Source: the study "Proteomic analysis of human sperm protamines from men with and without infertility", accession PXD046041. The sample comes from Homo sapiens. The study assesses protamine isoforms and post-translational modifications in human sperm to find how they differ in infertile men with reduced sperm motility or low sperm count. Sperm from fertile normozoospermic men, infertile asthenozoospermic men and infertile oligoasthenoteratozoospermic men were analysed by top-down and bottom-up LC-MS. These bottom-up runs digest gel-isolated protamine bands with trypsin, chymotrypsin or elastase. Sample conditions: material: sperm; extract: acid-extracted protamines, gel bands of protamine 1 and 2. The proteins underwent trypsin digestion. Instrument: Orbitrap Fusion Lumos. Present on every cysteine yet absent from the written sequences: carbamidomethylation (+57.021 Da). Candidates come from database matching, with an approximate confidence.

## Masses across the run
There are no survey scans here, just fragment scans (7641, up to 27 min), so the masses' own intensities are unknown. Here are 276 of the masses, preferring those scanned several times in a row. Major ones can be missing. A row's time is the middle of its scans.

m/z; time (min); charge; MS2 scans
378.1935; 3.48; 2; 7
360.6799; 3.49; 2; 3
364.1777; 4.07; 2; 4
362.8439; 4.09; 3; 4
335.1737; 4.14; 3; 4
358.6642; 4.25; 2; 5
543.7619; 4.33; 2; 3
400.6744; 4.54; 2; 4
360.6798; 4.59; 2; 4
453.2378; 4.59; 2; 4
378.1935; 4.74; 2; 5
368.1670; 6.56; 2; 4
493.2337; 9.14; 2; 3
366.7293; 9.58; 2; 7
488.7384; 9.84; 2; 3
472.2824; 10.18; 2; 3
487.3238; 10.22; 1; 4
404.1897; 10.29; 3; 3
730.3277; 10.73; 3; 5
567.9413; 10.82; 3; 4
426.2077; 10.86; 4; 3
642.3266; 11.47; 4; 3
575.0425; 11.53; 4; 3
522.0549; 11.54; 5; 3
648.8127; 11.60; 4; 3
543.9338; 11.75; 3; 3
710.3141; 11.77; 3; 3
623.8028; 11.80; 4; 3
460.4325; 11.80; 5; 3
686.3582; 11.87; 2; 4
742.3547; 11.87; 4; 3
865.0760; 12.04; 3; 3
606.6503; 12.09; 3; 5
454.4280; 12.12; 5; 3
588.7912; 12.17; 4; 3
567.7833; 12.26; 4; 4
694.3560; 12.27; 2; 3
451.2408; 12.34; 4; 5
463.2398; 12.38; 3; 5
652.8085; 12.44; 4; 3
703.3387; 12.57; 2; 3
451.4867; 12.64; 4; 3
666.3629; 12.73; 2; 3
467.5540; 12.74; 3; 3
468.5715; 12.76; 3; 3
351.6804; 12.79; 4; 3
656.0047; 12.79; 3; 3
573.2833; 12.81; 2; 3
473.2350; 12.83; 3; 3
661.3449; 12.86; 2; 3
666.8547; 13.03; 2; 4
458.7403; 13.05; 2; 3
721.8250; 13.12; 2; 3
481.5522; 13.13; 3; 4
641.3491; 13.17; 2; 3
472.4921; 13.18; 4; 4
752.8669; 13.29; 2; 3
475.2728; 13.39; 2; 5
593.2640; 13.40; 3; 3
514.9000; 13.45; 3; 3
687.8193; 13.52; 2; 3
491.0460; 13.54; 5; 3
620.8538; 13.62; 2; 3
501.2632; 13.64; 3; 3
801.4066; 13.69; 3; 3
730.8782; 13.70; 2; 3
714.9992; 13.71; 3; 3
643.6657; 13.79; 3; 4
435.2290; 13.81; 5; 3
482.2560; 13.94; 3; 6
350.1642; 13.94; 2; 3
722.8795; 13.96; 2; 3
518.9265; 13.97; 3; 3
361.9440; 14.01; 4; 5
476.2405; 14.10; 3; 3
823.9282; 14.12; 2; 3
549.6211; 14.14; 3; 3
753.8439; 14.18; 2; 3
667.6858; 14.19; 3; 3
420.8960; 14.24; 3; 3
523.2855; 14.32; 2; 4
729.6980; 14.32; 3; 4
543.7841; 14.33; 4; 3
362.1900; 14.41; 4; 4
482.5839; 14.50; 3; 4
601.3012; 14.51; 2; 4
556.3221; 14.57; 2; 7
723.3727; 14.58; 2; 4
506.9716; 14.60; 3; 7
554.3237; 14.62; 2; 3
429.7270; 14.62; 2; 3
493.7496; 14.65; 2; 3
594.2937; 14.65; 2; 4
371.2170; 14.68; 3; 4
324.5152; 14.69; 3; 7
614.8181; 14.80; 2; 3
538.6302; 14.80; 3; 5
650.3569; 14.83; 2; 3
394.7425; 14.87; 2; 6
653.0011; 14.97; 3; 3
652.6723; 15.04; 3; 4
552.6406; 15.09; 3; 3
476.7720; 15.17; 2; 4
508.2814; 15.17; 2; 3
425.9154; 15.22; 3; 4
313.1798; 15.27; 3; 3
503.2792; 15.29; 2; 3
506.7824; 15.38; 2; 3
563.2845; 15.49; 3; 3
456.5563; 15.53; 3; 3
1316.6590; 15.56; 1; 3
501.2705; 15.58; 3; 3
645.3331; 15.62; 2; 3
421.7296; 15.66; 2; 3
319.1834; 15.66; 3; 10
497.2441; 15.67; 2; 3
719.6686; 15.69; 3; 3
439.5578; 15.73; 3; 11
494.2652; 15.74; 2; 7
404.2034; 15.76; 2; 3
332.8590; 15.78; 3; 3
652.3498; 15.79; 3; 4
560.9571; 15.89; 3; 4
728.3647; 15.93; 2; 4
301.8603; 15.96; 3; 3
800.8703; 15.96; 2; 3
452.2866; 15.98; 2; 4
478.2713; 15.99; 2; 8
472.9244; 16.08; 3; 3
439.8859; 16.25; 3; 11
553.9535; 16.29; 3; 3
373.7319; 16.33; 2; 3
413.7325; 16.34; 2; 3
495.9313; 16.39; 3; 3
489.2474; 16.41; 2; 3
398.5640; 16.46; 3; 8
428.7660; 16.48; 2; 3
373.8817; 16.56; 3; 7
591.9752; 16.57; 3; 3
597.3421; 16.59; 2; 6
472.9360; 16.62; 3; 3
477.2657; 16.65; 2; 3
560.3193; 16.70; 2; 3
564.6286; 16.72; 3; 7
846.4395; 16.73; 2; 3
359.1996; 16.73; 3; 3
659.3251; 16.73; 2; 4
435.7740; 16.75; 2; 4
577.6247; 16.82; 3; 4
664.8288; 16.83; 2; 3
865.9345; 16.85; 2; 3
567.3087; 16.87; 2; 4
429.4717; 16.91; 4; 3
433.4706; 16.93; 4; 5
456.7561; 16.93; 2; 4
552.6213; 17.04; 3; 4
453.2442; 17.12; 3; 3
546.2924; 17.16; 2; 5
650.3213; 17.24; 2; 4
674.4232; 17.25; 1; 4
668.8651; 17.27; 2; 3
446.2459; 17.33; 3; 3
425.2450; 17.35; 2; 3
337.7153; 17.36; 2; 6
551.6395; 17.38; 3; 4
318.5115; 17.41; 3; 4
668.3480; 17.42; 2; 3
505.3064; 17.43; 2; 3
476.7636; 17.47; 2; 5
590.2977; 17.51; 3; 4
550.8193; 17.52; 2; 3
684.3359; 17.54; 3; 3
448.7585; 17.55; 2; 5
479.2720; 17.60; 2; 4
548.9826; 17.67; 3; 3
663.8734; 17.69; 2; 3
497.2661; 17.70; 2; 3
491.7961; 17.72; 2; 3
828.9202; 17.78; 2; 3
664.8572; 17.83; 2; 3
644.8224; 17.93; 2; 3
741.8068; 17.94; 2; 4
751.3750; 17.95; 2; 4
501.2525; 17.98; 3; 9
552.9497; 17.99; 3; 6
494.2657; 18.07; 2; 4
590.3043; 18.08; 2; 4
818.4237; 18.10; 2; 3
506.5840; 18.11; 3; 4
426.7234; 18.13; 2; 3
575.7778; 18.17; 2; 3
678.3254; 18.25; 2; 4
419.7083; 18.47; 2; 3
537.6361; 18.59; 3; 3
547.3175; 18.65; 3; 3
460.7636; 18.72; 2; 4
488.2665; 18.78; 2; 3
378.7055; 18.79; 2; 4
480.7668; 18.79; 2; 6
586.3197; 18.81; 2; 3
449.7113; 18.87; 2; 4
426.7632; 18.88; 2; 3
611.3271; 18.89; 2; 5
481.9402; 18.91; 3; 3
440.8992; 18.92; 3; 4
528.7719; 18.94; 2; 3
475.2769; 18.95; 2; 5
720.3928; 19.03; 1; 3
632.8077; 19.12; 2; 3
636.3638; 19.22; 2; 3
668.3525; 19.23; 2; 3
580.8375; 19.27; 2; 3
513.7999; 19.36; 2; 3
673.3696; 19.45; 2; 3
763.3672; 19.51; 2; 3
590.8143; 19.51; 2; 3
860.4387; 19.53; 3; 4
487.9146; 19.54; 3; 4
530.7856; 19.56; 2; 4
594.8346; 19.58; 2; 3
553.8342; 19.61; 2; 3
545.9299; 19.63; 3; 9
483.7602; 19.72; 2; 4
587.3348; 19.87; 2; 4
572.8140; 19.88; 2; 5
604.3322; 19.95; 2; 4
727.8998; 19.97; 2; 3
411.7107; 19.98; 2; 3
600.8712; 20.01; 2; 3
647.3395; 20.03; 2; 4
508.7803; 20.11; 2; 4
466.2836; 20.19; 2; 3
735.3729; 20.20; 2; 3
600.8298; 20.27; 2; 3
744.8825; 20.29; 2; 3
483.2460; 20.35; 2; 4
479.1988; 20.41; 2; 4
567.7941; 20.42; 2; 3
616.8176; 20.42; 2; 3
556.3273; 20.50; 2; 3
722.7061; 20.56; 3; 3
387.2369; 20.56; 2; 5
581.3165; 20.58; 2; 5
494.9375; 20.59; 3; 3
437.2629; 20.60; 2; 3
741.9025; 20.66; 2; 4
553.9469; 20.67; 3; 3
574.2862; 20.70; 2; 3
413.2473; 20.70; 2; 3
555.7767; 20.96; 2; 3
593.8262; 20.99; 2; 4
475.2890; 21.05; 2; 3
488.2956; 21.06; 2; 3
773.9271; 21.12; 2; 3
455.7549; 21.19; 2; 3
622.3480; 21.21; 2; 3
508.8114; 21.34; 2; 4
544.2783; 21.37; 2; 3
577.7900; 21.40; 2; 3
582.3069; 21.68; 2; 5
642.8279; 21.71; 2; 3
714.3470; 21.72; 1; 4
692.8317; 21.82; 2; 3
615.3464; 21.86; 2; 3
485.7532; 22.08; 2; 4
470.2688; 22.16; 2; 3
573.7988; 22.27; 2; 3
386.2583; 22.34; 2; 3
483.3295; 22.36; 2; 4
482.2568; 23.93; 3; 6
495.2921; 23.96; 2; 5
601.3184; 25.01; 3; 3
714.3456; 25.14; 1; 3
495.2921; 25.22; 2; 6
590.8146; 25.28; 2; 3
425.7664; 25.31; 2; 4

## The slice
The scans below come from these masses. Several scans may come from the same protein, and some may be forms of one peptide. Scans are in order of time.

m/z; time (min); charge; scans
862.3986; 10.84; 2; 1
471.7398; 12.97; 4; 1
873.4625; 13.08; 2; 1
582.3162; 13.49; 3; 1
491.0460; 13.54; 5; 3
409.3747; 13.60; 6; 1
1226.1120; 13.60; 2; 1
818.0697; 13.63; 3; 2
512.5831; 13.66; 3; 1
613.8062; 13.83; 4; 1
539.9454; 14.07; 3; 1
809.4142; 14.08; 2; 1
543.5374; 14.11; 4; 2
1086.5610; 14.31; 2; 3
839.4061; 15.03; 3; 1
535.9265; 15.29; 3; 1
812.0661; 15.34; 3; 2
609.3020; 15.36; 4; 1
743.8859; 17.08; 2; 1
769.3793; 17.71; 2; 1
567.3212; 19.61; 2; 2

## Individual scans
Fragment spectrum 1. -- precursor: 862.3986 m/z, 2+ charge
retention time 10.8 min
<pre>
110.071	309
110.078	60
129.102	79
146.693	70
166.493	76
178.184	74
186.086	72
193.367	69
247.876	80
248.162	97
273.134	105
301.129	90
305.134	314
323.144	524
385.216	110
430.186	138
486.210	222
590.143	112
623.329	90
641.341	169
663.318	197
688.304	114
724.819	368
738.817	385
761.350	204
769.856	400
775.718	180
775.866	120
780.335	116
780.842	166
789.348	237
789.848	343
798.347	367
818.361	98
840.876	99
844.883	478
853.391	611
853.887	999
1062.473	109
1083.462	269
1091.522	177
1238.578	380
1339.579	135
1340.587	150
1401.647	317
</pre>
Peak labels:
- 110.07: immonium H
- 129.10: y1-H2O
- 186.09: b2
- 248.16: y2
- 273.13: HY-CO internal
- 301.13: HY internal
- 305.13: b3-H2O
- 323.14: b3
- 385.22: y3
- 486.21: b4
- 623.33: y5-H2O
- 641.34: y5
- 738.82: b12++
- 761.35: y12-NH3++
- 769.86: y12++
- 780.34: b13-H2O++
- 780.84: b13-NH3++
- 789.35: b13++
- 789.85: b13++ isotope
- 818.36: b7
- 853.39: parent-H2O++
- 853.89: parent-NH3++
- 1083.46: b9
- 1091.52: y9
- 1238.58: y10
- 1339.58: b11
- 1340.59: b11 isotope
- 1401.65: y11
Ranking:
  GQHYFGQKDQQHTK + a sodium ion in place of a proton (+21.982 Da) (site open), fairly confident

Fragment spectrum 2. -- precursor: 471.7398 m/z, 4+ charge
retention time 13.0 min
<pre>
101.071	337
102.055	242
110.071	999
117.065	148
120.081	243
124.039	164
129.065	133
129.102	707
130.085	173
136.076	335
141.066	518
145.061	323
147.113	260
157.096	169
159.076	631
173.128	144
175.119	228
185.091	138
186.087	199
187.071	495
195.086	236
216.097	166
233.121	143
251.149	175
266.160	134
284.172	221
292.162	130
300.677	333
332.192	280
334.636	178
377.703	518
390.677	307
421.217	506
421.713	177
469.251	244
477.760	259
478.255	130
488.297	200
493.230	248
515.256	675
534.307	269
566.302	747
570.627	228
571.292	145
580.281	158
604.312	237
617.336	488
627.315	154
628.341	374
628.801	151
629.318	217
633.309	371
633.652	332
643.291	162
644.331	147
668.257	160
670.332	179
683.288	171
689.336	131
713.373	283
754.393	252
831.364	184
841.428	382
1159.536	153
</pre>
Peak labels:
- 101.07: immonium Q
- 110.07: immonium H
- 120.08: immonium F
- 129.10: y1-H2O
- 130.09: y1-NH3
- 147.11: y1
- 332.19: y3
- 421.22: y7++
- 469.25: y4
- 515.26: b6
- 566.30: y5
- 580.28: y11++
- 628.34: b7
- 628.80: y12++
- 713.37: y6
- 841.43: y7
- 1159.54: y11
Ranking:
  GGSKGQLPSGSSQFPHGQK, confident

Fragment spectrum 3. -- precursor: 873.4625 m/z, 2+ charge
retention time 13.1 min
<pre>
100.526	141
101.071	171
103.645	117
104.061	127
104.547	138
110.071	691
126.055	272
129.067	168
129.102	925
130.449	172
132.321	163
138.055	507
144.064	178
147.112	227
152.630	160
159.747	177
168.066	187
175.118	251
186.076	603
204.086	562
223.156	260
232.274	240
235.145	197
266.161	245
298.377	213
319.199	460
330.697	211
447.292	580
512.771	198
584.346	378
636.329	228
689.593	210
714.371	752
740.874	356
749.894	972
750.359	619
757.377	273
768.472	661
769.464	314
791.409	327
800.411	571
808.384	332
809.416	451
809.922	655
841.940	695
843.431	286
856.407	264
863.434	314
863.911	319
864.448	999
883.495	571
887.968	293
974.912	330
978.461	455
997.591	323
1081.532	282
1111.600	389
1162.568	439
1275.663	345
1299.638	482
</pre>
Peak labels:
- 101.07: immonium Q
- 110.07: immonium H
- 129.10: y1-H2O
- 147.11: y1
- 266.16: HK internal
- 319.20: y3
- 447.29: y4
- 584.35: y5
- 714.37: b12++
- 740.87: b13-H2O++
- 749.89: b13++
- 757.38: y13-NH3++
- 768.47: y7
- 791.41: b14-H2O++
- 800.41: b14++
- 809.42: y14++
- 809.92: y14++ isotope
- 863.43: b7
- 864.45: parent-H2O++
- 883.50: y8
- 978.46: b8
- 1111.60: y10
- 1162.57: b10
- 1299.64: b11
Ranking:
  KSQQYDLN[+0.9840]ALHKATK, confident

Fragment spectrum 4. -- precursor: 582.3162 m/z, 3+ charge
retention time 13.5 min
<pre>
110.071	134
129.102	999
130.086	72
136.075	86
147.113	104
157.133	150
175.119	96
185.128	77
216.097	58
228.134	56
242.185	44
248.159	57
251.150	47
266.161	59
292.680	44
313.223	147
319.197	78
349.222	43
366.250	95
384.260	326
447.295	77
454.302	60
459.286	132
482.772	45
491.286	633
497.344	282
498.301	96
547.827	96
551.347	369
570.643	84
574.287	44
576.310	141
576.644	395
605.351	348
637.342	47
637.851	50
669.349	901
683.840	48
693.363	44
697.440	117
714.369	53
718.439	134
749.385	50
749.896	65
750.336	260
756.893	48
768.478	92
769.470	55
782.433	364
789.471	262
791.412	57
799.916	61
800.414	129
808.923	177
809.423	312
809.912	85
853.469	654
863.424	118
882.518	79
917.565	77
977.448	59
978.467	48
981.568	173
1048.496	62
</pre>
Relative to scan 3, this peptide measures about 0.98 Da lighter. Recurring here: that scan's b7, y1, y3, y4 and y7. Moved by the same mass, divided by the ion's charge: that scan's b14++ to 799.92, y8 to 882.52, y14++ to 808.92.
Peak labels:
- 110.07: immonium H
- 129.10: y1-H2O
- 130.09: y1-NH3
- 136.08: immonium Y
- 147.11: y1
- 248.16: y2
- 292.68: y5++
- 319.20: y3
- 349.22: y6++
- 447.30: y4
- 498.30: y9++
- 576.31: parent-H2O+++
- 576.64: parent-NH3+++
- 637.34: y11++
- 697.44: y6
- 749.39: b13++
- 750.34: b6
- 756.89: y13-NH3++
- 768.48: y7
- 791.41: b14-NH3++
- 799.92: b14++
- 800.41: y14-NH3++
- 808.92: y14++
- 809.42: y14++ isotope
- 863.42: b7
- 882.52: y8
- 1048.50: b9
Ranking:
  KSQQYDLNALHKATK, confident

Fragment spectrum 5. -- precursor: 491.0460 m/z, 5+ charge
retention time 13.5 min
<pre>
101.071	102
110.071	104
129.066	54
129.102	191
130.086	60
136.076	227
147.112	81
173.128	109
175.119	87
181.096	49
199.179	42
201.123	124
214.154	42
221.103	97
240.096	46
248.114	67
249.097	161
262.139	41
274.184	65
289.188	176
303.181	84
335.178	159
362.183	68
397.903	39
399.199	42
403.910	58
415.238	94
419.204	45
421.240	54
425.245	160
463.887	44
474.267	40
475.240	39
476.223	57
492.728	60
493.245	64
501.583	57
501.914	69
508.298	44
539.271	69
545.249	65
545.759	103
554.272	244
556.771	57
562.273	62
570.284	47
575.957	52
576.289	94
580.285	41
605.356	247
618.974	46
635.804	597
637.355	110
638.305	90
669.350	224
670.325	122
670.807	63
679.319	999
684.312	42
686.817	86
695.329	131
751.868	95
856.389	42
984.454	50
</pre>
Peak labels:
- 101.07: a1
- 110.07: immonium H
- 129.10: y1-H2O
- 130.09: y1-NH3
- 136.08: immonium Y
- 147.11: y1
- 248.11: b2-H2O
- 249.10: b2-NH3
- 262.14: y2
- 362.18: b3-NH3
- 399.20: y3
- 419.20: b4-NH3
- 463.89: y11+++
- 475.24: b9++
- 476.22: b5-NH3
- 492.73: y8++
- 493.25: b5
- 501.58: y12+++
- 501.91: y12+++ isotope
- 539.27: y13+++
- 556.77: y9++
- 562.27: b6-H2O
- 580.29: b6
- 638.31: y10++
- 670.33: y5
- 686.82: y11-NH3++
- 695.33: y11++
- 751.87: y12++
- 856.39: y7
- 984.45: y8
Ranking:
  QHLGGSQQLLNYKQEGRDHDK, confident

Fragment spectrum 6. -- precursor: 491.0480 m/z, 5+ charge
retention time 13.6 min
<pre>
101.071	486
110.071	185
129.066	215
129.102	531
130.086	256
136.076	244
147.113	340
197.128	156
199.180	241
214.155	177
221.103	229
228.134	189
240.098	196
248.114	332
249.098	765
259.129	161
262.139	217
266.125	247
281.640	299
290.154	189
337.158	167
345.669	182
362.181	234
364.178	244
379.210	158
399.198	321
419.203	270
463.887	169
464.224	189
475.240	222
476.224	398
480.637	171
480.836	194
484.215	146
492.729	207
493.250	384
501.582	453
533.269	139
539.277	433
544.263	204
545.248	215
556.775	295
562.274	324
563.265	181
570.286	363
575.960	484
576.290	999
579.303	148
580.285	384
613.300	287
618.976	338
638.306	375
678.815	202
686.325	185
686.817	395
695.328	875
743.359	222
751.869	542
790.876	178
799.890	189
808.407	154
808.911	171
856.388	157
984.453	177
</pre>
Same precursor as scan 5 and at about the same time. Shared peaks include scan 5's y8++, y9++, y10++, y11++, y11+++, y12++, y12+++ and y13+++.
Peak labels:
- 101.07: a1
- 110.07: immonium H
- 129.10: y1-H2O
- 130.09: y1-NH3
- 136.08: immonium Y
- 147.11: y1
- 228.13: LN internal
- 248.11: b2-H2O
- 249.10: b2-NH3
- 262.14: y2
- 266.13: b2
- 281.64: b6-H2O++
- 345.67: b7-H2O++
- 362.18: b3-NH3
- 364.18: y6++
- 379.21: b3
- 399.20: y3
- 419.20: b4-NH3
- 463.89: y11+++
- 464.22: y11+++ isotope
- 475.24: b9++
- 476.22: b5-NH3
- 484.22: y8-NH3++
- 492.73: y8++
- 493.25: b5
- 501.58: y12+++
- 539.28: y13+++
- 556.78: y9++
- 562.27: b6-H2O
- 580.29: b6
- 638.31: y10++
- 686.33: y11-H2O++
- 686.82: y11-NH3++
- 695.33: y11++
- 743.36: y12-NH3++
- 751.87: y12++
- 808.41: y13++
- 808.91: y13++ isotope
- 856.39: y7
- 984.45: y8
Ranking:
  QHLGGSQQLLNYKQEGRDHDK, confident

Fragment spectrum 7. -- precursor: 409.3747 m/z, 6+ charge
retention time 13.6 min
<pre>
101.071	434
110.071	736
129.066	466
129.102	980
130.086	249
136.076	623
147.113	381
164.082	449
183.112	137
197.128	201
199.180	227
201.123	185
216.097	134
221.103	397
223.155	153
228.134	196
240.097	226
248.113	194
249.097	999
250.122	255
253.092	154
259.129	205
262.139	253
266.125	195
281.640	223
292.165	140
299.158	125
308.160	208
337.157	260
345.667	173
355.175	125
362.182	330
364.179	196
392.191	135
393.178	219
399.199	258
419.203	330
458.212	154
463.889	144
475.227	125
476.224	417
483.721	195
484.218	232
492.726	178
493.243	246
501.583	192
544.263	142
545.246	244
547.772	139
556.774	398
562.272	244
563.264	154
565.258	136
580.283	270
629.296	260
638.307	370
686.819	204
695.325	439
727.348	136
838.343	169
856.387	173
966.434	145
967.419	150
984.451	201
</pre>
Same neutral mass as scan 6, in a different charge state and at about the same time. The peaks in common include that scan's y7, y8, y8++, y9++, y10++, y11++, y11+++ and y12+++.
Peak labels:
- 101.07: a1
- 110.07: immonium H
- 129.10: y1-H2O
- 130.09: y1-NH3
- 136.08: immonium Y
- 147.11: y1
- 216.10: SQ internal
- 228.13: LN internal
- 248.11: b2-H2O
- 249.10: b2-NH3
- 253.09: DH internal
- 262.14: y2
- 266.13: b2
- 281.64: b6-H2O++
- 292.17: YK internal
- 345.67: b7-H2O++
- 355.18: y6-H2O++
- 362.18: b3-NH3
- 364.18: y6++
- 399.20: y3
- 419.20: b4-NH3
- 463.89: y11+++
- 476.22: b5-NH3
- 483.72: y8-H2O++
- 484.22: y8-NH3++
- 492.73: y8++
- 501.58: y12+++
- 547.77: y9-H2O++
- 556.77: y9++
- 562.27: b6-H2O
- 580.28: b6
- 629.30: y10-H2O++
- 638.31: y10++
- 686.82: y11-NH3++
- 695.33: y11++
- 727.35: y6
- 856.39: y7
- 966.43: y8-H2O
- 967.42: y8-NH3
- 984.45: y8
Ranking:
  QHLGGSQQLLNYKQEGRDHDK, confident

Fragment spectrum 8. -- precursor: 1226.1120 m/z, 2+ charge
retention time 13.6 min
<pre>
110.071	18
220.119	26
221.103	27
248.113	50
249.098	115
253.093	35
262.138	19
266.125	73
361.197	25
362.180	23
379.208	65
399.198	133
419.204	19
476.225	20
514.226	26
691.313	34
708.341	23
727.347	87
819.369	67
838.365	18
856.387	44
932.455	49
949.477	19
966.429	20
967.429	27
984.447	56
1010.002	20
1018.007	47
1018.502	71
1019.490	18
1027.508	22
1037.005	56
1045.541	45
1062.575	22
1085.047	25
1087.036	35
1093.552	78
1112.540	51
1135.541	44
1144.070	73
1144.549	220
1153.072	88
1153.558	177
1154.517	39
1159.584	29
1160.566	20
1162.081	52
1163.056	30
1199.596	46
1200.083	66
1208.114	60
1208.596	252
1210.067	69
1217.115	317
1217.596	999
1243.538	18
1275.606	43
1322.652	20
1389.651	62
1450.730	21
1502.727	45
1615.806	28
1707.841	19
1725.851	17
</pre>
The same neutral mass as scan 7, in a different charge state and at about the same time. The peaks in common include that scan's b2, y2, y3, y6, y7 and y8.
Peak labels:
- 110.07: immonium H
- 248.11: b2-H2O
- 249.10: b2-NH3
- 253.09: DH internal
- 262.14: y2
- 266.13: b2
- 361.20: b3-H2O
- 362.18: b3-NH3
- 379.21: b3
- 399.20: y3
- 419.20: b4-NH3
- 476.23: b5-NH3
- 514.23: y4
- 691.31: b7-NH3
- 708.34: b7
- 727.35: y6
- 819.37: b8-NH3
- 856.39: y7
- 932.46: b9-NH3
- 949.48: b9
- 966.43: y8-H2O
- 967.43: y8-NH3
- 984.45: y8
- 1018.01: b18-H2O++
- 1018.50: b18-NH3++
- 1037.01: y18++
- 1045.54: b10-NH3
- 1062.58: b10
- 1085.05: y19-NH3++
- 1087.04: b19-NH3++
- 1093.55: y19++
- 1112.54: y9
- 1144.55: b20-NH3++
- 1153.56: y20-NH3++
- 1159.58: b11-NH3
- 1162.08: y20++
- 1217.12: parent-H2O++
- 1217.60: parent-NH3++
- 1275.61: y10
- 1322.65: b12-NH3
- 1389.65: y11
- 1450.73: b13-NH3
- 1502.73: y12
- 1615.81: y13
- 1707.84: b15-NH3
- 1725.85: y14-H2O
Ranking:
  QHLGGSQQLLNYKQEGRDHDK, confident

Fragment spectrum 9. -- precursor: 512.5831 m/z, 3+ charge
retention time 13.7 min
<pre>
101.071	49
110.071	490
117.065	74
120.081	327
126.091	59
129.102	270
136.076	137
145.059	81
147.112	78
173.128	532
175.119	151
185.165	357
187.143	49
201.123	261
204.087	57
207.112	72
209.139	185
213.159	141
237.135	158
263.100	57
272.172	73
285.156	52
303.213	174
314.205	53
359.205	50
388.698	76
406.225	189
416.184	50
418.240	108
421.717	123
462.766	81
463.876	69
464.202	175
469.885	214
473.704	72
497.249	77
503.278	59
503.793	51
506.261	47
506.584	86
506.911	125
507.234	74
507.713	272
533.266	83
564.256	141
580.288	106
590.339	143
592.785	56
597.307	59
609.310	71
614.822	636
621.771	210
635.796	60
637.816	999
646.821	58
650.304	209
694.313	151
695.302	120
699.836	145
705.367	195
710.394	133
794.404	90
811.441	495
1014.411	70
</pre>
Peak labels:
- 110.07: immonium H
- 129.10: y1-H2O
- 147.11: y1
- 209.14: a2
- 237.14: b2
- 303.21: y2
- 416.18: b7++
- 421.72: y6++
- 473.70: b8++
- 506.58: parent-H2O+++
- 506.91: parent-NH3+++
- 590.34: y4
- 592.79: y9++
- 650.30: y10++
- 694.31: b6
- 699.84: y11++
- 705.37: y5
Ranking:
  HVDINDHDWTRK, confident

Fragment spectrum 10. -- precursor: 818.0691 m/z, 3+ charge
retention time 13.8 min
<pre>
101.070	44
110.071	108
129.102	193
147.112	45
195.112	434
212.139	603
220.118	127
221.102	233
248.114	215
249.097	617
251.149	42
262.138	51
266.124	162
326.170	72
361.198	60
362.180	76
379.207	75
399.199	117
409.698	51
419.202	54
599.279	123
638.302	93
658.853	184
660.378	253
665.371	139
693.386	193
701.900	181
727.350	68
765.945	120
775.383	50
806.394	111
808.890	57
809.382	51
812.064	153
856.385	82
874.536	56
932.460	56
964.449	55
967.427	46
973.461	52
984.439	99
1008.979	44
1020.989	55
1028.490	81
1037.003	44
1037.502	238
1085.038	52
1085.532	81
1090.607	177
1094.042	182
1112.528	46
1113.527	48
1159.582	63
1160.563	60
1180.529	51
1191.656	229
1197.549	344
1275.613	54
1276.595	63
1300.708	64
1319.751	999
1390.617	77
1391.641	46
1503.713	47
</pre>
Relative to scan 8, the neutral mass is about 0.98 Da heavier. Recurring here: that scan's b3, y2, y3, y6, y7, y8, y9 and y10. Shifted by that mass, divided by the ion's charge: that scan's y11 to 1390.62, y12 to 1503.71, y18++ to 1037.50, y19++ to 1094.04.
Peak labels:
- 101.07: a1
- 110.07: immonium H
- 129.10: y1-H2O
- 147.11: y1
- 248.11: b2-H2O
- 249.10: b2-NH3
- 262.14: y2
- 266.12: b2
- 361.20: b3-H2O
- 362.18: b3-NH3
- 379.21: b3
- 399.20: y3
- 409.70: b8-H2O++
- 419.20: b4-NH3
- 638.30: y10++
- 727.35: y6
- 775.38: y20+++
- 808.89: y13++
- 812.06: parent-H2O+++
- 856.39: y7
- 932.46: b9-NH3
- 967.43: y8-NH3
- 984.44: y8
- 1008.98: y17++
- 1028.49: y18-H2O++
- 1037.50: y18++
- 1085.04: y19-H2O++
- 1085.53: y19-NH3++
- 1094.04: y19++
- 1112.53: y9
- 1113.53: y9 isotope
- 1159.58: b11-H2O
- 1160.56: b11-NH3
- 1275.61: y10
- 1390.62: y11
- 1503.71: y12
Ranking:
  QHLGGSQQLLN[+0.9840]YKQEGRDHDK, confident

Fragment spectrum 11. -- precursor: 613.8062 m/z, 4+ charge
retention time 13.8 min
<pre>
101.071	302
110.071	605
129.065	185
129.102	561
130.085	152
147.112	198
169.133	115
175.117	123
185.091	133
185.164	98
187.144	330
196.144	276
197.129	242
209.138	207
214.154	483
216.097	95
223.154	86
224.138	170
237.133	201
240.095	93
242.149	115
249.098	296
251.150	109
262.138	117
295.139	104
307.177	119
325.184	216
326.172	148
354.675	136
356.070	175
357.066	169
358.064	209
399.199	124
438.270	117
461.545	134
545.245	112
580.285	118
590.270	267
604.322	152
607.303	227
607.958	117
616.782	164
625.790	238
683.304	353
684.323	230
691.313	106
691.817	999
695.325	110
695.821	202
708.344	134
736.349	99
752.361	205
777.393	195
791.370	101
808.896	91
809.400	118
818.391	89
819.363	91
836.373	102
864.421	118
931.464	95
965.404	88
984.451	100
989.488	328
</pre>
The same neutral mass as scan 10, at another charge and at about the same time. Recurring here: that scan's y1, y2, y3 and y8.
Peak labels:
- 101.07: a1
- 110.07: immonium H
- 129.10: y1-H2O
- 130.09: y1-NH3
- 147.11: y1
- 249.10: b2-NH3
- 262.14: y2
- 354.68: b7++
- 399.20: y3
- 580.29: b6
- 691.31: b7-NH3
- 695.82: y11++
- 708.34: b7
- 752.36: y12++
- 818.39: b8-H2O
- 864.42: y14-NH3++
- 984.45: y8
Ranking:
  QHLGGSQQLLN[+0.9840]YKQEGRDHDK, leaning

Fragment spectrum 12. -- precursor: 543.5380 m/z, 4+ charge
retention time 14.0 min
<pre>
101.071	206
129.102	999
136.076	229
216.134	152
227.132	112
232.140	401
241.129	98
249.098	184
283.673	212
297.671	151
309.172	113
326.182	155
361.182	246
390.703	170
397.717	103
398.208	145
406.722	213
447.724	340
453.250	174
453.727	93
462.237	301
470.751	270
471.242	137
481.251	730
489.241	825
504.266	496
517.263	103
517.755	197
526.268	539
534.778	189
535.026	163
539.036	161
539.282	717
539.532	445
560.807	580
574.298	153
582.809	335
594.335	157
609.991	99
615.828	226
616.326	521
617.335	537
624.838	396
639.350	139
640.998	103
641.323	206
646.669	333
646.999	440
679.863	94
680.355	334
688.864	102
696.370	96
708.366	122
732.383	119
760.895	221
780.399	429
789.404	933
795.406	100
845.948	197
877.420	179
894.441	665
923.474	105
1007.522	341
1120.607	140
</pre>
Peak labels:
- 101.07: immonium Q
- 136.08: immonium Y
- 216.13: b2
- 232.14: y2
- 241.13: b4++
- 297.67: b5++
- 309.17: y5++
- 326.18: b6++
- 361.18: y3
- 390.70: y6++
- 398.21: b8++
- 447.72: y7++
- 453.73: b9-NH3++
- 462.24: b9++
- 481.25: b4
- 489.24: y4
- 504.27: y8++
- 517.26: b10-H2O++
- 517.76: b10-NH3++
- 526.27: b10++
- 539.04: parent-H2O++++
- 539.28: parent-NH3++++
- 539.53: parent-NH3++++ isotope
- 560.81: y9++
- 574.30: b11-NH3++
- 582.81: b11++
- 594.34: b5
- 609.99: y16+++
- 615.83: y10-H2O++
- 616.33: y10-NH3++
- 617.34: y5
- 624.84: y10++
- 639.35: b12++
- 679.86: y11-H2O++
- 680.36: y11-NH3++
- 688.86: y11++
- 696.37: b13++
- 732.38: y12++
- 760.90: y13++
- 780.40: y6
- 789.40: y14++
- 795.41: b8
- 845.95: y15++
- 877.42: y7-NH3
- 894.44: y7
- 923.47: b9
- 1007.52: y8
- 1120.61: y9
Ranking:
  SKQHLGGSQQLLNYKQEGR, confident

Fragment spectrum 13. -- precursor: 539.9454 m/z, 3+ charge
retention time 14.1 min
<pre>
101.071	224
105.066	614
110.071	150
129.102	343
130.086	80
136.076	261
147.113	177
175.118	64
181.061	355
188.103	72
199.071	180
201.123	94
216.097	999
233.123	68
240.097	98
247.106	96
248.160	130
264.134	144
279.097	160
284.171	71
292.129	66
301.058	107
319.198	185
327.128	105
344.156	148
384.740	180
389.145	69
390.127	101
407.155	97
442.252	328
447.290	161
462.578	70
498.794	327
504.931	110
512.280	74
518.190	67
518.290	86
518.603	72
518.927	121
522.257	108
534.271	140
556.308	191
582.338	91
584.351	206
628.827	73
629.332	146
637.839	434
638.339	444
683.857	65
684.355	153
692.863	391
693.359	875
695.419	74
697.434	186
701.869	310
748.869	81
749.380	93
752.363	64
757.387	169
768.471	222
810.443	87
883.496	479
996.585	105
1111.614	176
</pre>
Relative to scan 3, this peptide measures about 128.10 Da lighter. Recurring here: scan 3's y1, y3, y4, y5, y7, y8 and y10.
Peak labels:
- 101.07: immonium Q
- 110.07: immonium H
- 129.10: y1-H2O
- 130.09: y1-NH3
- 136.08: immonium Y
- 147.11: y1
- 188.10: a2
- 199.07: b2-NH3
- 216.10: b2
- 248.16: y2
- 264.13: QY-CO internal
- 279.10: YD internal
- 292.13: QY internal
- 319.20: y3
- 327.13: b3-NH3
- 344.16: b3
- 384.74: y7++
- 407.16: QYD internal
- 442.25: y8++
- 447.29: y4
- 498.79: y9++
- 534.27: parent-NH3+++
- 556.31: y10++
- 584.35: y5
- 629.33: y11-NH3++
- 637.84: y11++
- 638.34: y11++ isotope
- 692.86: y12-H2O++
- 693.36: y12-NH3++
- 697.43: y6
- 701.87: y12++
- 757.39: y13-NH3++
- 768.47: y7
- 883.50: y8
- 996.59: y9
- 1111.61: y10
Ranking:
  SQQYDLN[+0.9840]ALHKATK, confident

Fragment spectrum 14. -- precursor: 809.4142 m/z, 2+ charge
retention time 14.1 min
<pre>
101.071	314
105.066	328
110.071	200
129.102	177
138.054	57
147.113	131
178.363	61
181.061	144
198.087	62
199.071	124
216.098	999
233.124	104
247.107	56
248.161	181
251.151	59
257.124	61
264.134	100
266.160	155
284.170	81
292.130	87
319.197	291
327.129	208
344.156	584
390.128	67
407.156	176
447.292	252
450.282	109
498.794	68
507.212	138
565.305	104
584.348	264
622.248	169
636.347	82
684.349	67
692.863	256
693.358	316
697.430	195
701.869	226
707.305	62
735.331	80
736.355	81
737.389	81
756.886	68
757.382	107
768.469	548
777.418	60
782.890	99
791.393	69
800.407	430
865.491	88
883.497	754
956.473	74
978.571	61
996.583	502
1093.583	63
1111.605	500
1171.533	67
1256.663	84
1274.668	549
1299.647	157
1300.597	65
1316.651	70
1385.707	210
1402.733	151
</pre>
The same neutral mass as scan 13, in a different charge state and at about the same time. Shared peaks include that scan's y5, y6, y7, y8, y9, y9++, y10 and y12++.
Peak labels:
- 101.07: immonium Q
- 110.07: immonium H
- 129.10: y1-H2O
- 147.11: y1
- 198.09: b2-H2O
- 199.07: b2-NH3
- 216.10: b2
- 248.16: y2
- 251.15: LH internal
- 257.12: QQ internal
- 264.13: QY-CO internal
- 266.16: HK internal
- 292.13: QY internal
- 319.20: y3
- 327.13: b3-NH3
- 344.16: b3
- 407.16: QYD internal
- 447.29: y4
- 450.28: ALHK internal
- 498.79: y9++
- 507.21: b4
- 584.35: y5
- 622.25: b5
- 692.86: y12-H2O++
- 693.36: y12-NH3++
- 697.43: y6
- 701.87: y12++
- 735.33: b6
- 736.36: b13++
- 756.89: y13-H2O++
- 757.38: y13-NH3++
- 768.47: y7
- 800.41: parent-H2O++
- 865.49: y8-H2O
- 883.50: y8
- 978.57: y9-H2O
- 996.58: y9
- 1093.58: y10-H2O
- 1111.61: y10
- 1171.53: b10
- 1256.66: y11-H2O
- 1274.67: y11
- 1299.65: b11
- 1385.71: y12-NH3
- 1402.73: y12
Ranking:
  SQQYDLN[+0.9840]ALHKATK, confident

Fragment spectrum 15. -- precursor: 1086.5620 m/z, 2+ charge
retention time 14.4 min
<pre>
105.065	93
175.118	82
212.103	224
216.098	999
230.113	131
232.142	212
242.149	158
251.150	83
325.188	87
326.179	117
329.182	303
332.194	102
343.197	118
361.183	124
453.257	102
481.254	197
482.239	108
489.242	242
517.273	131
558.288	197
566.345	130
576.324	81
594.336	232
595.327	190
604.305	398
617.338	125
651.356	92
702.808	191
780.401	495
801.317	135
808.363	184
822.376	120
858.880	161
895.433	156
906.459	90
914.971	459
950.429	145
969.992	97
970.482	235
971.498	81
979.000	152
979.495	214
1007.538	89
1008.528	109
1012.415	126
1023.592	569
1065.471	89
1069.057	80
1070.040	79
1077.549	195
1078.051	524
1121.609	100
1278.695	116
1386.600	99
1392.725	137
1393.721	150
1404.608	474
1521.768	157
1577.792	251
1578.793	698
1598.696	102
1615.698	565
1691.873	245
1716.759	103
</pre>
Against scan 12, the neutral mass is about 0.99 Da heavier. Recurring here: scan 12's b4, b5, y2, y3, y4, y5 and y6. Shifted by that mass: that scan's y7 to 895.43, y9 to 1121.61.
Peak labels:
- 175.12: y1
- 216.10: SQ internal
- 232.14: y2
- 242.15: QL internal
- 251.15: HL internal
- 326.18: b3-H2O
- 361.18: y3
- 453.26: a4
- 481.25: b4
- 489.24: y4
- 566.35: a5
- 576.32: b5-H2O
- 594.34: b5
- 617.34: y5
- 651.36: b6
- 780.40: y6
- 895.43: y7
- 914.97: y16++
- 969.99: y17-H2O++
- 970.48: y17-NH3++
- 979.00: y17++
- 979.50: y17++ isotope
- 1077.55: parent-H2O++
- 1078.05: parent-NH3++
- 1121.61: y9
- 1392.73: b13
- 1393.72: b13 isotope
- 1521.77: y13
- 1578.79: y14
- 1691.87: y15
Ranking:
  SKQHLGGSQQLLN[+0.9840]YKQEGR, confident

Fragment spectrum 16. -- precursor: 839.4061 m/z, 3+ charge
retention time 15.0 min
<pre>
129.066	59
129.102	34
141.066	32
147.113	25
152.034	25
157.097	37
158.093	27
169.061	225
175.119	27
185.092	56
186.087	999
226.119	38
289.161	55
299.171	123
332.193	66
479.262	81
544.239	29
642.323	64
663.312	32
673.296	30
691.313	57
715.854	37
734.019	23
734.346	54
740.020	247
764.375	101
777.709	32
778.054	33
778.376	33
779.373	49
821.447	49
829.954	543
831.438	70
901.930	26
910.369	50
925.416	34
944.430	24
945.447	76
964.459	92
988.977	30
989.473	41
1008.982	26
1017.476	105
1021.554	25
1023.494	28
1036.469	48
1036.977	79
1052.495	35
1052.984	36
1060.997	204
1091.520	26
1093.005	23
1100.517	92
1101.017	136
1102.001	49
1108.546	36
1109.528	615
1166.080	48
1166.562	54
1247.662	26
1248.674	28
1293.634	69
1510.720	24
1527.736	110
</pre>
Peak labels: none made
Ranking: none found

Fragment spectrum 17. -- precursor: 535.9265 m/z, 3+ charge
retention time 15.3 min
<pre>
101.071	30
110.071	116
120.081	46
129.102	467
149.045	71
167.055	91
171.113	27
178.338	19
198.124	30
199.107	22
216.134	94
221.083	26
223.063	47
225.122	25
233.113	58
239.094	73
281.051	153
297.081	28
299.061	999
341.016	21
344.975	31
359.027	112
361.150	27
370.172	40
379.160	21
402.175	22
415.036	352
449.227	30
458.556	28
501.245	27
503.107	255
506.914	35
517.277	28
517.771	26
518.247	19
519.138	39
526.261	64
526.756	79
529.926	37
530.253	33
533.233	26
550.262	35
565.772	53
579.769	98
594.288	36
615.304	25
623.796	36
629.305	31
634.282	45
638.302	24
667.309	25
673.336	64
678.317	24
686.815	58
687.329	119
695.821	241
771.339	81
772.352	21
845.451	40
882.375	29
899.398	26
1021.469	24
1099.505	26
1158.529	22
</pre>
Peak labels:
- 101.07: immonium Q
- 110.07: immonium H
- 120.08: immonium F
- 198.12: b2-H2O
- 199.11: b2-NH3
- 216.13: b2
- 233.11: y2
- 370.17: y3
- 379.16: GSFS internal
- 402.18: HTY internal
- 501.25: TYHV internal
- 506.91: y13+++
- 529.93: parent-H2O+++
- 530.25: parent-NH3+++
- 533.23: y4
- 550.26: y9++
- 594.29: b6
- 623.80: y10++
- 634.28: y5
- 667.31: y11++
- 686.82: y12-H2O++
- 687.33: b12++
- 695.82: y12++
- 771.34: y6
- 882.38: y7-NH3
- 899.40: y7
- 1099.51: y9
Ranking:
  SKGSFSIQHTYHVD, confident

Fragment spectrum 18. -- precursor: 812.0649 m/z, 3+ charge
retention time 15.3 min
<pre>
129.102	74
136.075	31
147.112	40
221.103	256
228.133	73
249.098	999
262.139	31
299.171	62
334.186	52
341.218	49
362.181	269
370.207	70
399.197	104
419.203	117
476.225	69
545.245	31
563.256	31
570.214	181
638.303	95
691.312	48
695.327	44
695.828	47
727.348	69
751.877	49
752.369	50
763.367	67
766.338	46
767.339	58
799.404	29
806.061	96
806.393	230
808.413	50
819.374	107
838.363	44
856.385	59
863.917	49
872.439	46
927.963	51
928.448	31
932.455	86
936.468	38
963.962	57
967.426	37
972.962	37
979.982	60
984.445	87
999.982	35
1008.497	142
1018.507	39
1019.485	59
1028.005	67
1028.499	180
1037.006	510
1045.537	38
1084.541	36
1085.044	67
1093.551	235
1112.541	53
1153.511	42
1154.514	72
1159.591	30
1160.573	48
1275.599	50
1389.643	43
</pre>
Relative to scan 5, the neutral mass is about 17.02 Da lighter. The peaks in common include scan 5's y1, y2, y3, y7, y8, y10++, y11++ and y12++. Moved by the same mass: scan 5's b5 to 476.23, b6 to 563.26.
Peak labels:
- 129.10: y1-H2O
- 136.08: immonium Y
- 147.11: y1
- 221.10: a2
- 228.13: LN internal
- 249.10: b2
- 262.14: y2
- 334.19: a3
- 341.22: LLN internal
- 362.18: b3
- 370.21: QQL internal
- 399.20: y3
- 419.20: b4
- 476.23: b5
- 545.25: b6-H2O
- 563.26: b6
- 638.30: y10++
- 691.31: b7
- 695.33: y11++
- 695.83: y11++ isotope
- 727.35: y6
- 751.88: y12++
- 799.40: y13-H2O++
- 806.06: parent-H2O+++
- 806.39: parent-NH3+++
- 808.41: y13++
- 819.37: b8
- 856.39: y7
- 863.92: y14-NH3++
- 872.44: y14++
- 927.96: y15-NH3++
- 932.46: b9
- 936.47: y15++
- 967.43: y8-NH3
- 979.98: y16++
- 984.45: y8
- 999.98: y17-NH3++
- 1008.50: y17++
- 1018.51: b18++
- 1028.01: y18-H2O++
- 1037.01: y18++
- 1045.54: b10
- 1084.54: y19-H2O++
- 1085.04: y19-NH3++
- 1093.55: y19++
- 1112.54: y9
- 1159.59: b11
- 1275.60: y10
- 1389.64: y11
Ranking:
  [-17.0265]-QHLGGSQQLLNYKQEGRDHDK, confident

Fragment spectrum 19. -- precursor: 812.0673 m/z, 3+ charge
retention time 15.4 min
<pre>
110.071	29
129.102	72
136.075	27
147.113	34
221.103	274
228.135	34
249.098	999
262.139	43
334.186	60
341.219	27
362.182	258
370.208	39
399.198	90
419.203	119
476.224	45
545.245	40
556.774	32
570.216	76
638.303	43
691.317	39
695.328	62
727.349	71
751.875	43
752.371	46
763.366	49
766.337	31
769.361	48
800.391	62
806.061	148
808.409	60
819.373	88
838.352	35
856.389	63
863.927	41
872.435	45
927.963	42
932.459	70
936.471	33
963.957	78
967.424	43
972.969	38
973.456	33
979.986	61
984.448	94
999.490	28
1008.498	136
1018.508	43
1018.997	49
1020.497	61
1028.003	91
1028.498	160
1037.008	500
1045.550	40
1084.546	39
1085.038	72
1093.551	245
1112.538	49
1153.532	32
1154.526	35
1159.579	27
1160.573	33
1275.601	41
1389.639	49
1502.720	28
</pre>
The same precursor as scan 18 and at about the same time. Shared peaks include that scan's y12++, y13++, y14++, y15++, y16++, y17++, y18++ and y19++.
Peak labels:
- 110.07: immonium H
- 129.10: y1-H2O
- 136.08: immonium Y
- 147.11: y1
- 221.10: a2
- 228.14: LN internal
- 249.10: b2
- 262.14: y2
- 334.19: a3
- 341.22: LLN internal
- 362.18: b3
- 370.21: QQL internal
- 399.20: y3
- 419.20: b4
- 476.22: b5
- 545.25: b6-H2O
- 556.77: y9++
- 638.30: y10++
- 691.32: b7
- 695.33: y11++
- 727.35: y6
- 751.88: y12++
- 752.37: y12++ isotope
- 806.06: parent-H2O+++
- 808.41: y13++
- 819.37: b8
- 856.39: y7
- 863.93: y14-NH3++
- 872.44: y14++
- 927.96: y15-NH3++
- 932.46: b9
- 936.47: y15++
- 967.42: y8-NH3
- 979.99: y16++
- 984.45: y8
- 999.49: y17-H2O++
- 1008.50: y17++
- 1018.51: b18++
- 1028.00: y18-H2O++
- 1028.50: y18-H2O++ isotope
- 1037.01: y18++
- 1045.55: b10
- 1084.55: y19-H2O++
- 1085.04: y19-NH3++
- 1093.55: y19++
- 1112.54: y9
- 1159.58: b11
- 1160.57: b11 isotope
- 1275.60: y10
- 1389.64: y11
- 1502.72: y12
Ranking:
  [-17.0265]-QHLGGSQQLLNYKQEGRDHDK, confident

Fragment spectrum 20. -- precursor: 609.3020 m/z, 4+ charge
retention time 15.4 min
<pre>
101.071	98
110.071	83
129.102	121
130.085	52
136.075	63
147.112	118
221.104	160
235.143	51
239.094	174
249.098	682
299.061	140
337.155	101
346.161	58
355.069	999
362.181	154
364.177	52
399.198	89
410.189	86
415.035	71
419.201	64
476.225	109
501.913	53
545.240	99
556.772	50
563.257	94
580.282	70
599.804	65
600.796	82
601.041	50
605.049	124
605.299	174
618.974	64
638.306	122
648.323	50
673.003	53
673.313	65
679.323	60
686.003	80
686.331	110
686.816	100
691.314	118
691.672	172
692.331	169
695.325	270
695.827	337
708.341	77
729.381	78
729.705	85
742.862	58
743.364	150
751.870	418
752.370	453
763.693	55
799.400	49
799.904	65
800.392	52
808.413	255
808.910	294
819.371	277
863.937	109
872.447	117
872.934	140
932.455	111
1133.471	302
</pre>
Same neutral mass as scan 19, at another charge and at about the same time. Recurring here: that scan's y1, y3, y9++, y10++, y11++, y12++, y13++ and y14++.
Peak labels:
- 101.07: immonium Q
- 110.07: immonium H
- 129.10: y1-H2O
- 130.09: y1-NH3
- 136.08: immonium Y
- 147.11: y1
- 221.10: a2
- 249.10: b2
- 337.16: b7-H2O++
- 346.16: b7++
- 362.18: b3
- 364.18: y6++
- 399.20: y3
- 410.19: b8++
- 419.20: b4
- 476.23: b5
- 545.24: b6-H2O
- 556.77: y9++
- 563.26: b6
- 605.05: parent-NH3++++
- 605.30: parent-NH3++++ isotope
- 638.31: y10++
- 686.33: y11-H2O++
- 686.82: y11-NH3++
- 691.31: b7
- 691.67: y18+++
- 695.33: y11++
- 695.83: y11++ isotope
- 742.86: y12-H2O++
- 743.36: y12-NH3++
- 751.87: y12++
- 752.37: y12++ isotope
- 799.40: y13-H2O++
- 799.90: y13-NH3++
- 808.41: y13++
- 808.91: y13++ isotope
- 819.37: b8
- 863.94: y14-NH3++
- 872.45: y14++
- 932.46: b9
Ranking:
  [-17.0265]-QHLGGSQQLLNYKQEGRDHDK, confident

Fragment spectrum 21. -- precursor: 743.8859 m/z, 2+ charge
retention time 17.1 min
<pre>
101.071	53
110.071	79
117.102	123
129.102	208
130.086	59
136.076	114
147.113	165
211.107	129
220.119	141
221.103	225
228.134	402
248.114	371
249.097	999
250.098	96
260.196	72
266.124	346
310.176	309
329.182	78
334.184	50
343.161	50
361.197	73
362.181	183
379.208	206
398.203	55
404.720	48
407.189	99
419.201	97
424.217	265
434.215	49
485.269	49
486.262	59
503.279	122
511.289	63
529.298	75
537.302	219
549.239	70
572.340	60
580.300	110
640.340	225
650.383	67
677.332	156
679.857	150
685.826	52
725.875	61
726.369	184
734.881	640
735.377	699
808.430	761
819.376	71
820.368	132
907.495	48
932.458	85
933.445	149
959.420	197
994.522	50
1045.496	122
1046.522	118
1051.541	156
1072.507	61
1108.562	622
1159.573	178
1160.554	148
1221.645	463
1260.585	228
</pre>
Against scan 10, this peptide measures about 965.43 Da lighter. The peaks in common include scan 10's b2, b3 and y1. Moved by the same mass: that scan's y10 to 310.18 (y2 here).
Peak labels:
- 101.07: a1
- 110.07: immonium H
- 129.10: y1-H2O
- 130.09: y1-NH3
- 136.08: immonium Y
- 147.11: y1
- 228.13: LN internal
- 248.11: b2-H2O
- 249.10: b2-NH3
- 266.12: b2
- 310.18: y2
- 361.20: b3-H2O
- 362.18: b3-NH3
- 379.21: b3
- 407.19: y3-NH3
- 424.22: y3
- 537.30: y4
- 580.30: b11-H2O++
- 650.38: y5
- 679.86: y12++
- 734.88: parent-H2O++
- 735.38: parent-NH3++
- 819.38: b8-H2O
- 907.50: y7
- 932.46: b9-H2O
- 933.45: b9-NH3
- 994.52: y8
- 1046.52: b10-NH3
- 1051.54: y9
- 1108.56: y10
- 1221.65: y11
Ranking:
  QHLGGSQQ[+0.9840]LLNYK, tentative
  QHLGGSQ[+0.9840]QLLNYK, tentative
The doubt is over which residue is modified.

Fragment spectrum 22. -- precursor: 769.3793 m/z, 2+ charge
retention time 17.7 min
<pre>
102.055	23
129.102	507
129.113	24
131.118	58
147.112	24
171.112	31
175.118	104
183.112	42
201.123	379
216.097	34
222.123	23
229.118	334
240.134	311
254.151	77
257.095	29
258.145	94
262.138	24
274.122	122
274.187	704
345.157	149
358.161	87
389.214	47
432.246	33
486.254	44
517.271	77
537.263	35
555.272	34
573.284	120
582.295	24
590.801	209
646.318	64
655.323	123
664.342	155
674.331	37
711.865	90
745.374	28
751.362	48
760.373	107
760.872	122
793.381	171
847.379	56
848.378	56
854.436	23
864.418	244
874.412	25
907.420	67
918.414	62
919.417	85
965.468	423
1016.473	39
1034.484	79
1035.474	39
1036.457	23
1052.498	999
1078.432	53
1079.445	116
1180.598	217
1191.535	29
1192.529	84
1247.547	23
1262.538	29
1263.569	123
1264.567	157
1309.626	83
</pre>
Peak labels:
- 102.06: immonium E
- 129.11: immonium R
- 175.12: y1
- 201.12: a2
- 229.12: b2
- 240.13: EK-H2O internal
- 258.15: EK internal
- 274.19: y2
- 358.16: b3
- 389.21: y3
- 486.25: b4
- 517.27: y4
- 555.27: b5-H2O
- 573.28: b5
- 582.30: y10-NH3++
- 590.80: y10++
- 655.32: y11++
- 664.34: y5
- 674.33: b6
- 711.87: y12++
- 745.37: b7
- 760.37: parent-H2O++
- 760.87: parent-NH3++
- 793.38: y6
- 864.42: y7
- 874.41: b8
- 965.47: y8
- 1034.48: y9-H2O
- 1035.47: y9-NH3
- 1052.50: y9
- 1180.60: y10
- 1247.55: b11-NH3
- 1264.57: b11
- 1309.63: y11
Ranking:
  DLEKSTAEFQDVR, confident

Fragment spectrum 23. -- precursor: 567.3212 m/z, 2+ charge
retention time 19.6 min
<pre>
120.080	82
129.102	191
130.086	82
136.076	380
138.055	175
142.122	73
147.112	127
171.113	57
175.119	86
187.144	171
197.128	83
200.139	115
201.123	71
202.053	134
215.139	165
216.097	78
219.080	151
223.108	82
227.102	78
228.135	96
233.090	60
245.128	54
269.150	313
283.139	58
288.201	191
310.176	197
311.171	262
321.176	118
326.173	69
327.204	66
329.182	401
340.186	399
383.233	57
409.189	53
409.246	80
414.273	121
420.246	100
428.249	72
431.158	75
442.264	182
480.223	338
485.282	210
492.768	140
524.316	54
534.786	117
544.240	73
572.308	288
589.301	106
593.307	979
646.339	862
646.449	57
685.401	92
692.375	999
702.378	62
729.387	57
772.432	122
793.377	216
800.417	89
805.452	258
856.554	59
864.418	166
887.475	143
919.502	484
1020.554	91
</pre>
Peak labels:
- 175.12: y1
- 187.14: a2
- 197.13: b2-H2O
- 200.14: NL-CO internal
- 215.14: b2
- 216.10: TN internal
- 228.14: NL internal
- 311.17: b3-H2O
- 327.20: NLV internal
- 329.18: b3
- 409.19: y3
- 414.27: a4
- 428.25: TNLV internal
- 442.26: b4
- 480.22: y4
- 593.31: y5
- 692.38: y6
- 805.45: y7
- 919.50: y8
- 1020.55: y9
Ranking:
  LTNLVIAM[+31.9898]AR, fairly confident

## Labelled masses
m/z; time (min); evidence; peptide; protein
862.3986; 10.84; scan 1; GQHYFGQKDQQHTK plus a sodium ion in place of a proton (+21.982 Da), site not determined; SEMG2
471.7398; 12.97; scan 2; GGSKGQLPSGSSQFPHGQK; SEMG2
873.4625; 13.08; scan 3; KSQQYDLN[+0.9840]ALHKATK; SEMG2
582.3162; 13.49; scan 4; KSQQYDLNALHKATK; SEMG2
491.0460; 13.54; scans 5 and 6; QHLGGSQQLLNYKQEGRDHDK; SEMG2
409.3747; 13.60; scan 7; QHLGGSQQLLNYKQEGRDHDK; SEMG2
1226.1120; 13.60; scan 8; QHLGGSQQLLNYKQEGRDHDK; SEMG2
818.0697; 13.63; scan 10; QHLGGSQQLLN[+0.9840]YKQEGRDHDK; SEMG2
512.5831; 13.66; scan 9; HVDINDHDWTRK; SEMG2
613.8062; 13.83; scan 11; QHLGGSQQLLN[+0.9840]YKQEGRDHDK (uncertain); SEMG2, if the peptide is right
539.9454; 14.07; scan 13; SQQYDLN[+0.9840]ALHKATK; SEMG2
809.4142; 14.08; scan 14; SQQYDLN[+0.9840]ALHKATK; SEMG2
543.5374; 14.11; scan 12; SKQHLGGSQQLLNYKQEGR; SEMG2
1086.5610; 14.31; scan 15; SKQHLGGSQQLLN[+0.9840]YKQEGR; SEMG2
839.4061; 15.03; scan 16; unlabelled; -
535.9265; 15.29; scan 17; SKGSFSIQHTYHVD; SEMG2
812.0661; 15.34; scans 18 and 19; [-17.0265]-QHLGGSQQLLNYKQEGRDHDK; SEMG2
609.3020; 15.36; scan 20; [-17.0265]-QHLGGSQQLLNYKQEGRDHDK; SEMG2
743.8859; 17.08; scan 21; QHLGGSQQ[+0.9840]LLNYK (site uncertain); SEMG2
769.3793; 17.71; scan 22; DLEKSTAEFQDVR; AKAP3
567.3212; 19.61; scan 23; LTNLVIAM[+31.9898]AR; AKAP3

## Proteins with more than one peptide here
- Scans 1, 2, 3, 4, 5, 6, 7, 8, 9, 10, 12, 13, 14, 15, 17, 18, 19, 20 and 21: 9 peptides of Semenogelin-2 (SEMG2, Q02383). These scans cover residues 26-118 of its 582 residues. Scan 11 may belong here too.
- Scans 22 and 23: 2 peptides of A-kinase anchor protein 3 (AKAP3, O75969). These scans cover residues 48-60 and 131-140 of its 853 residues.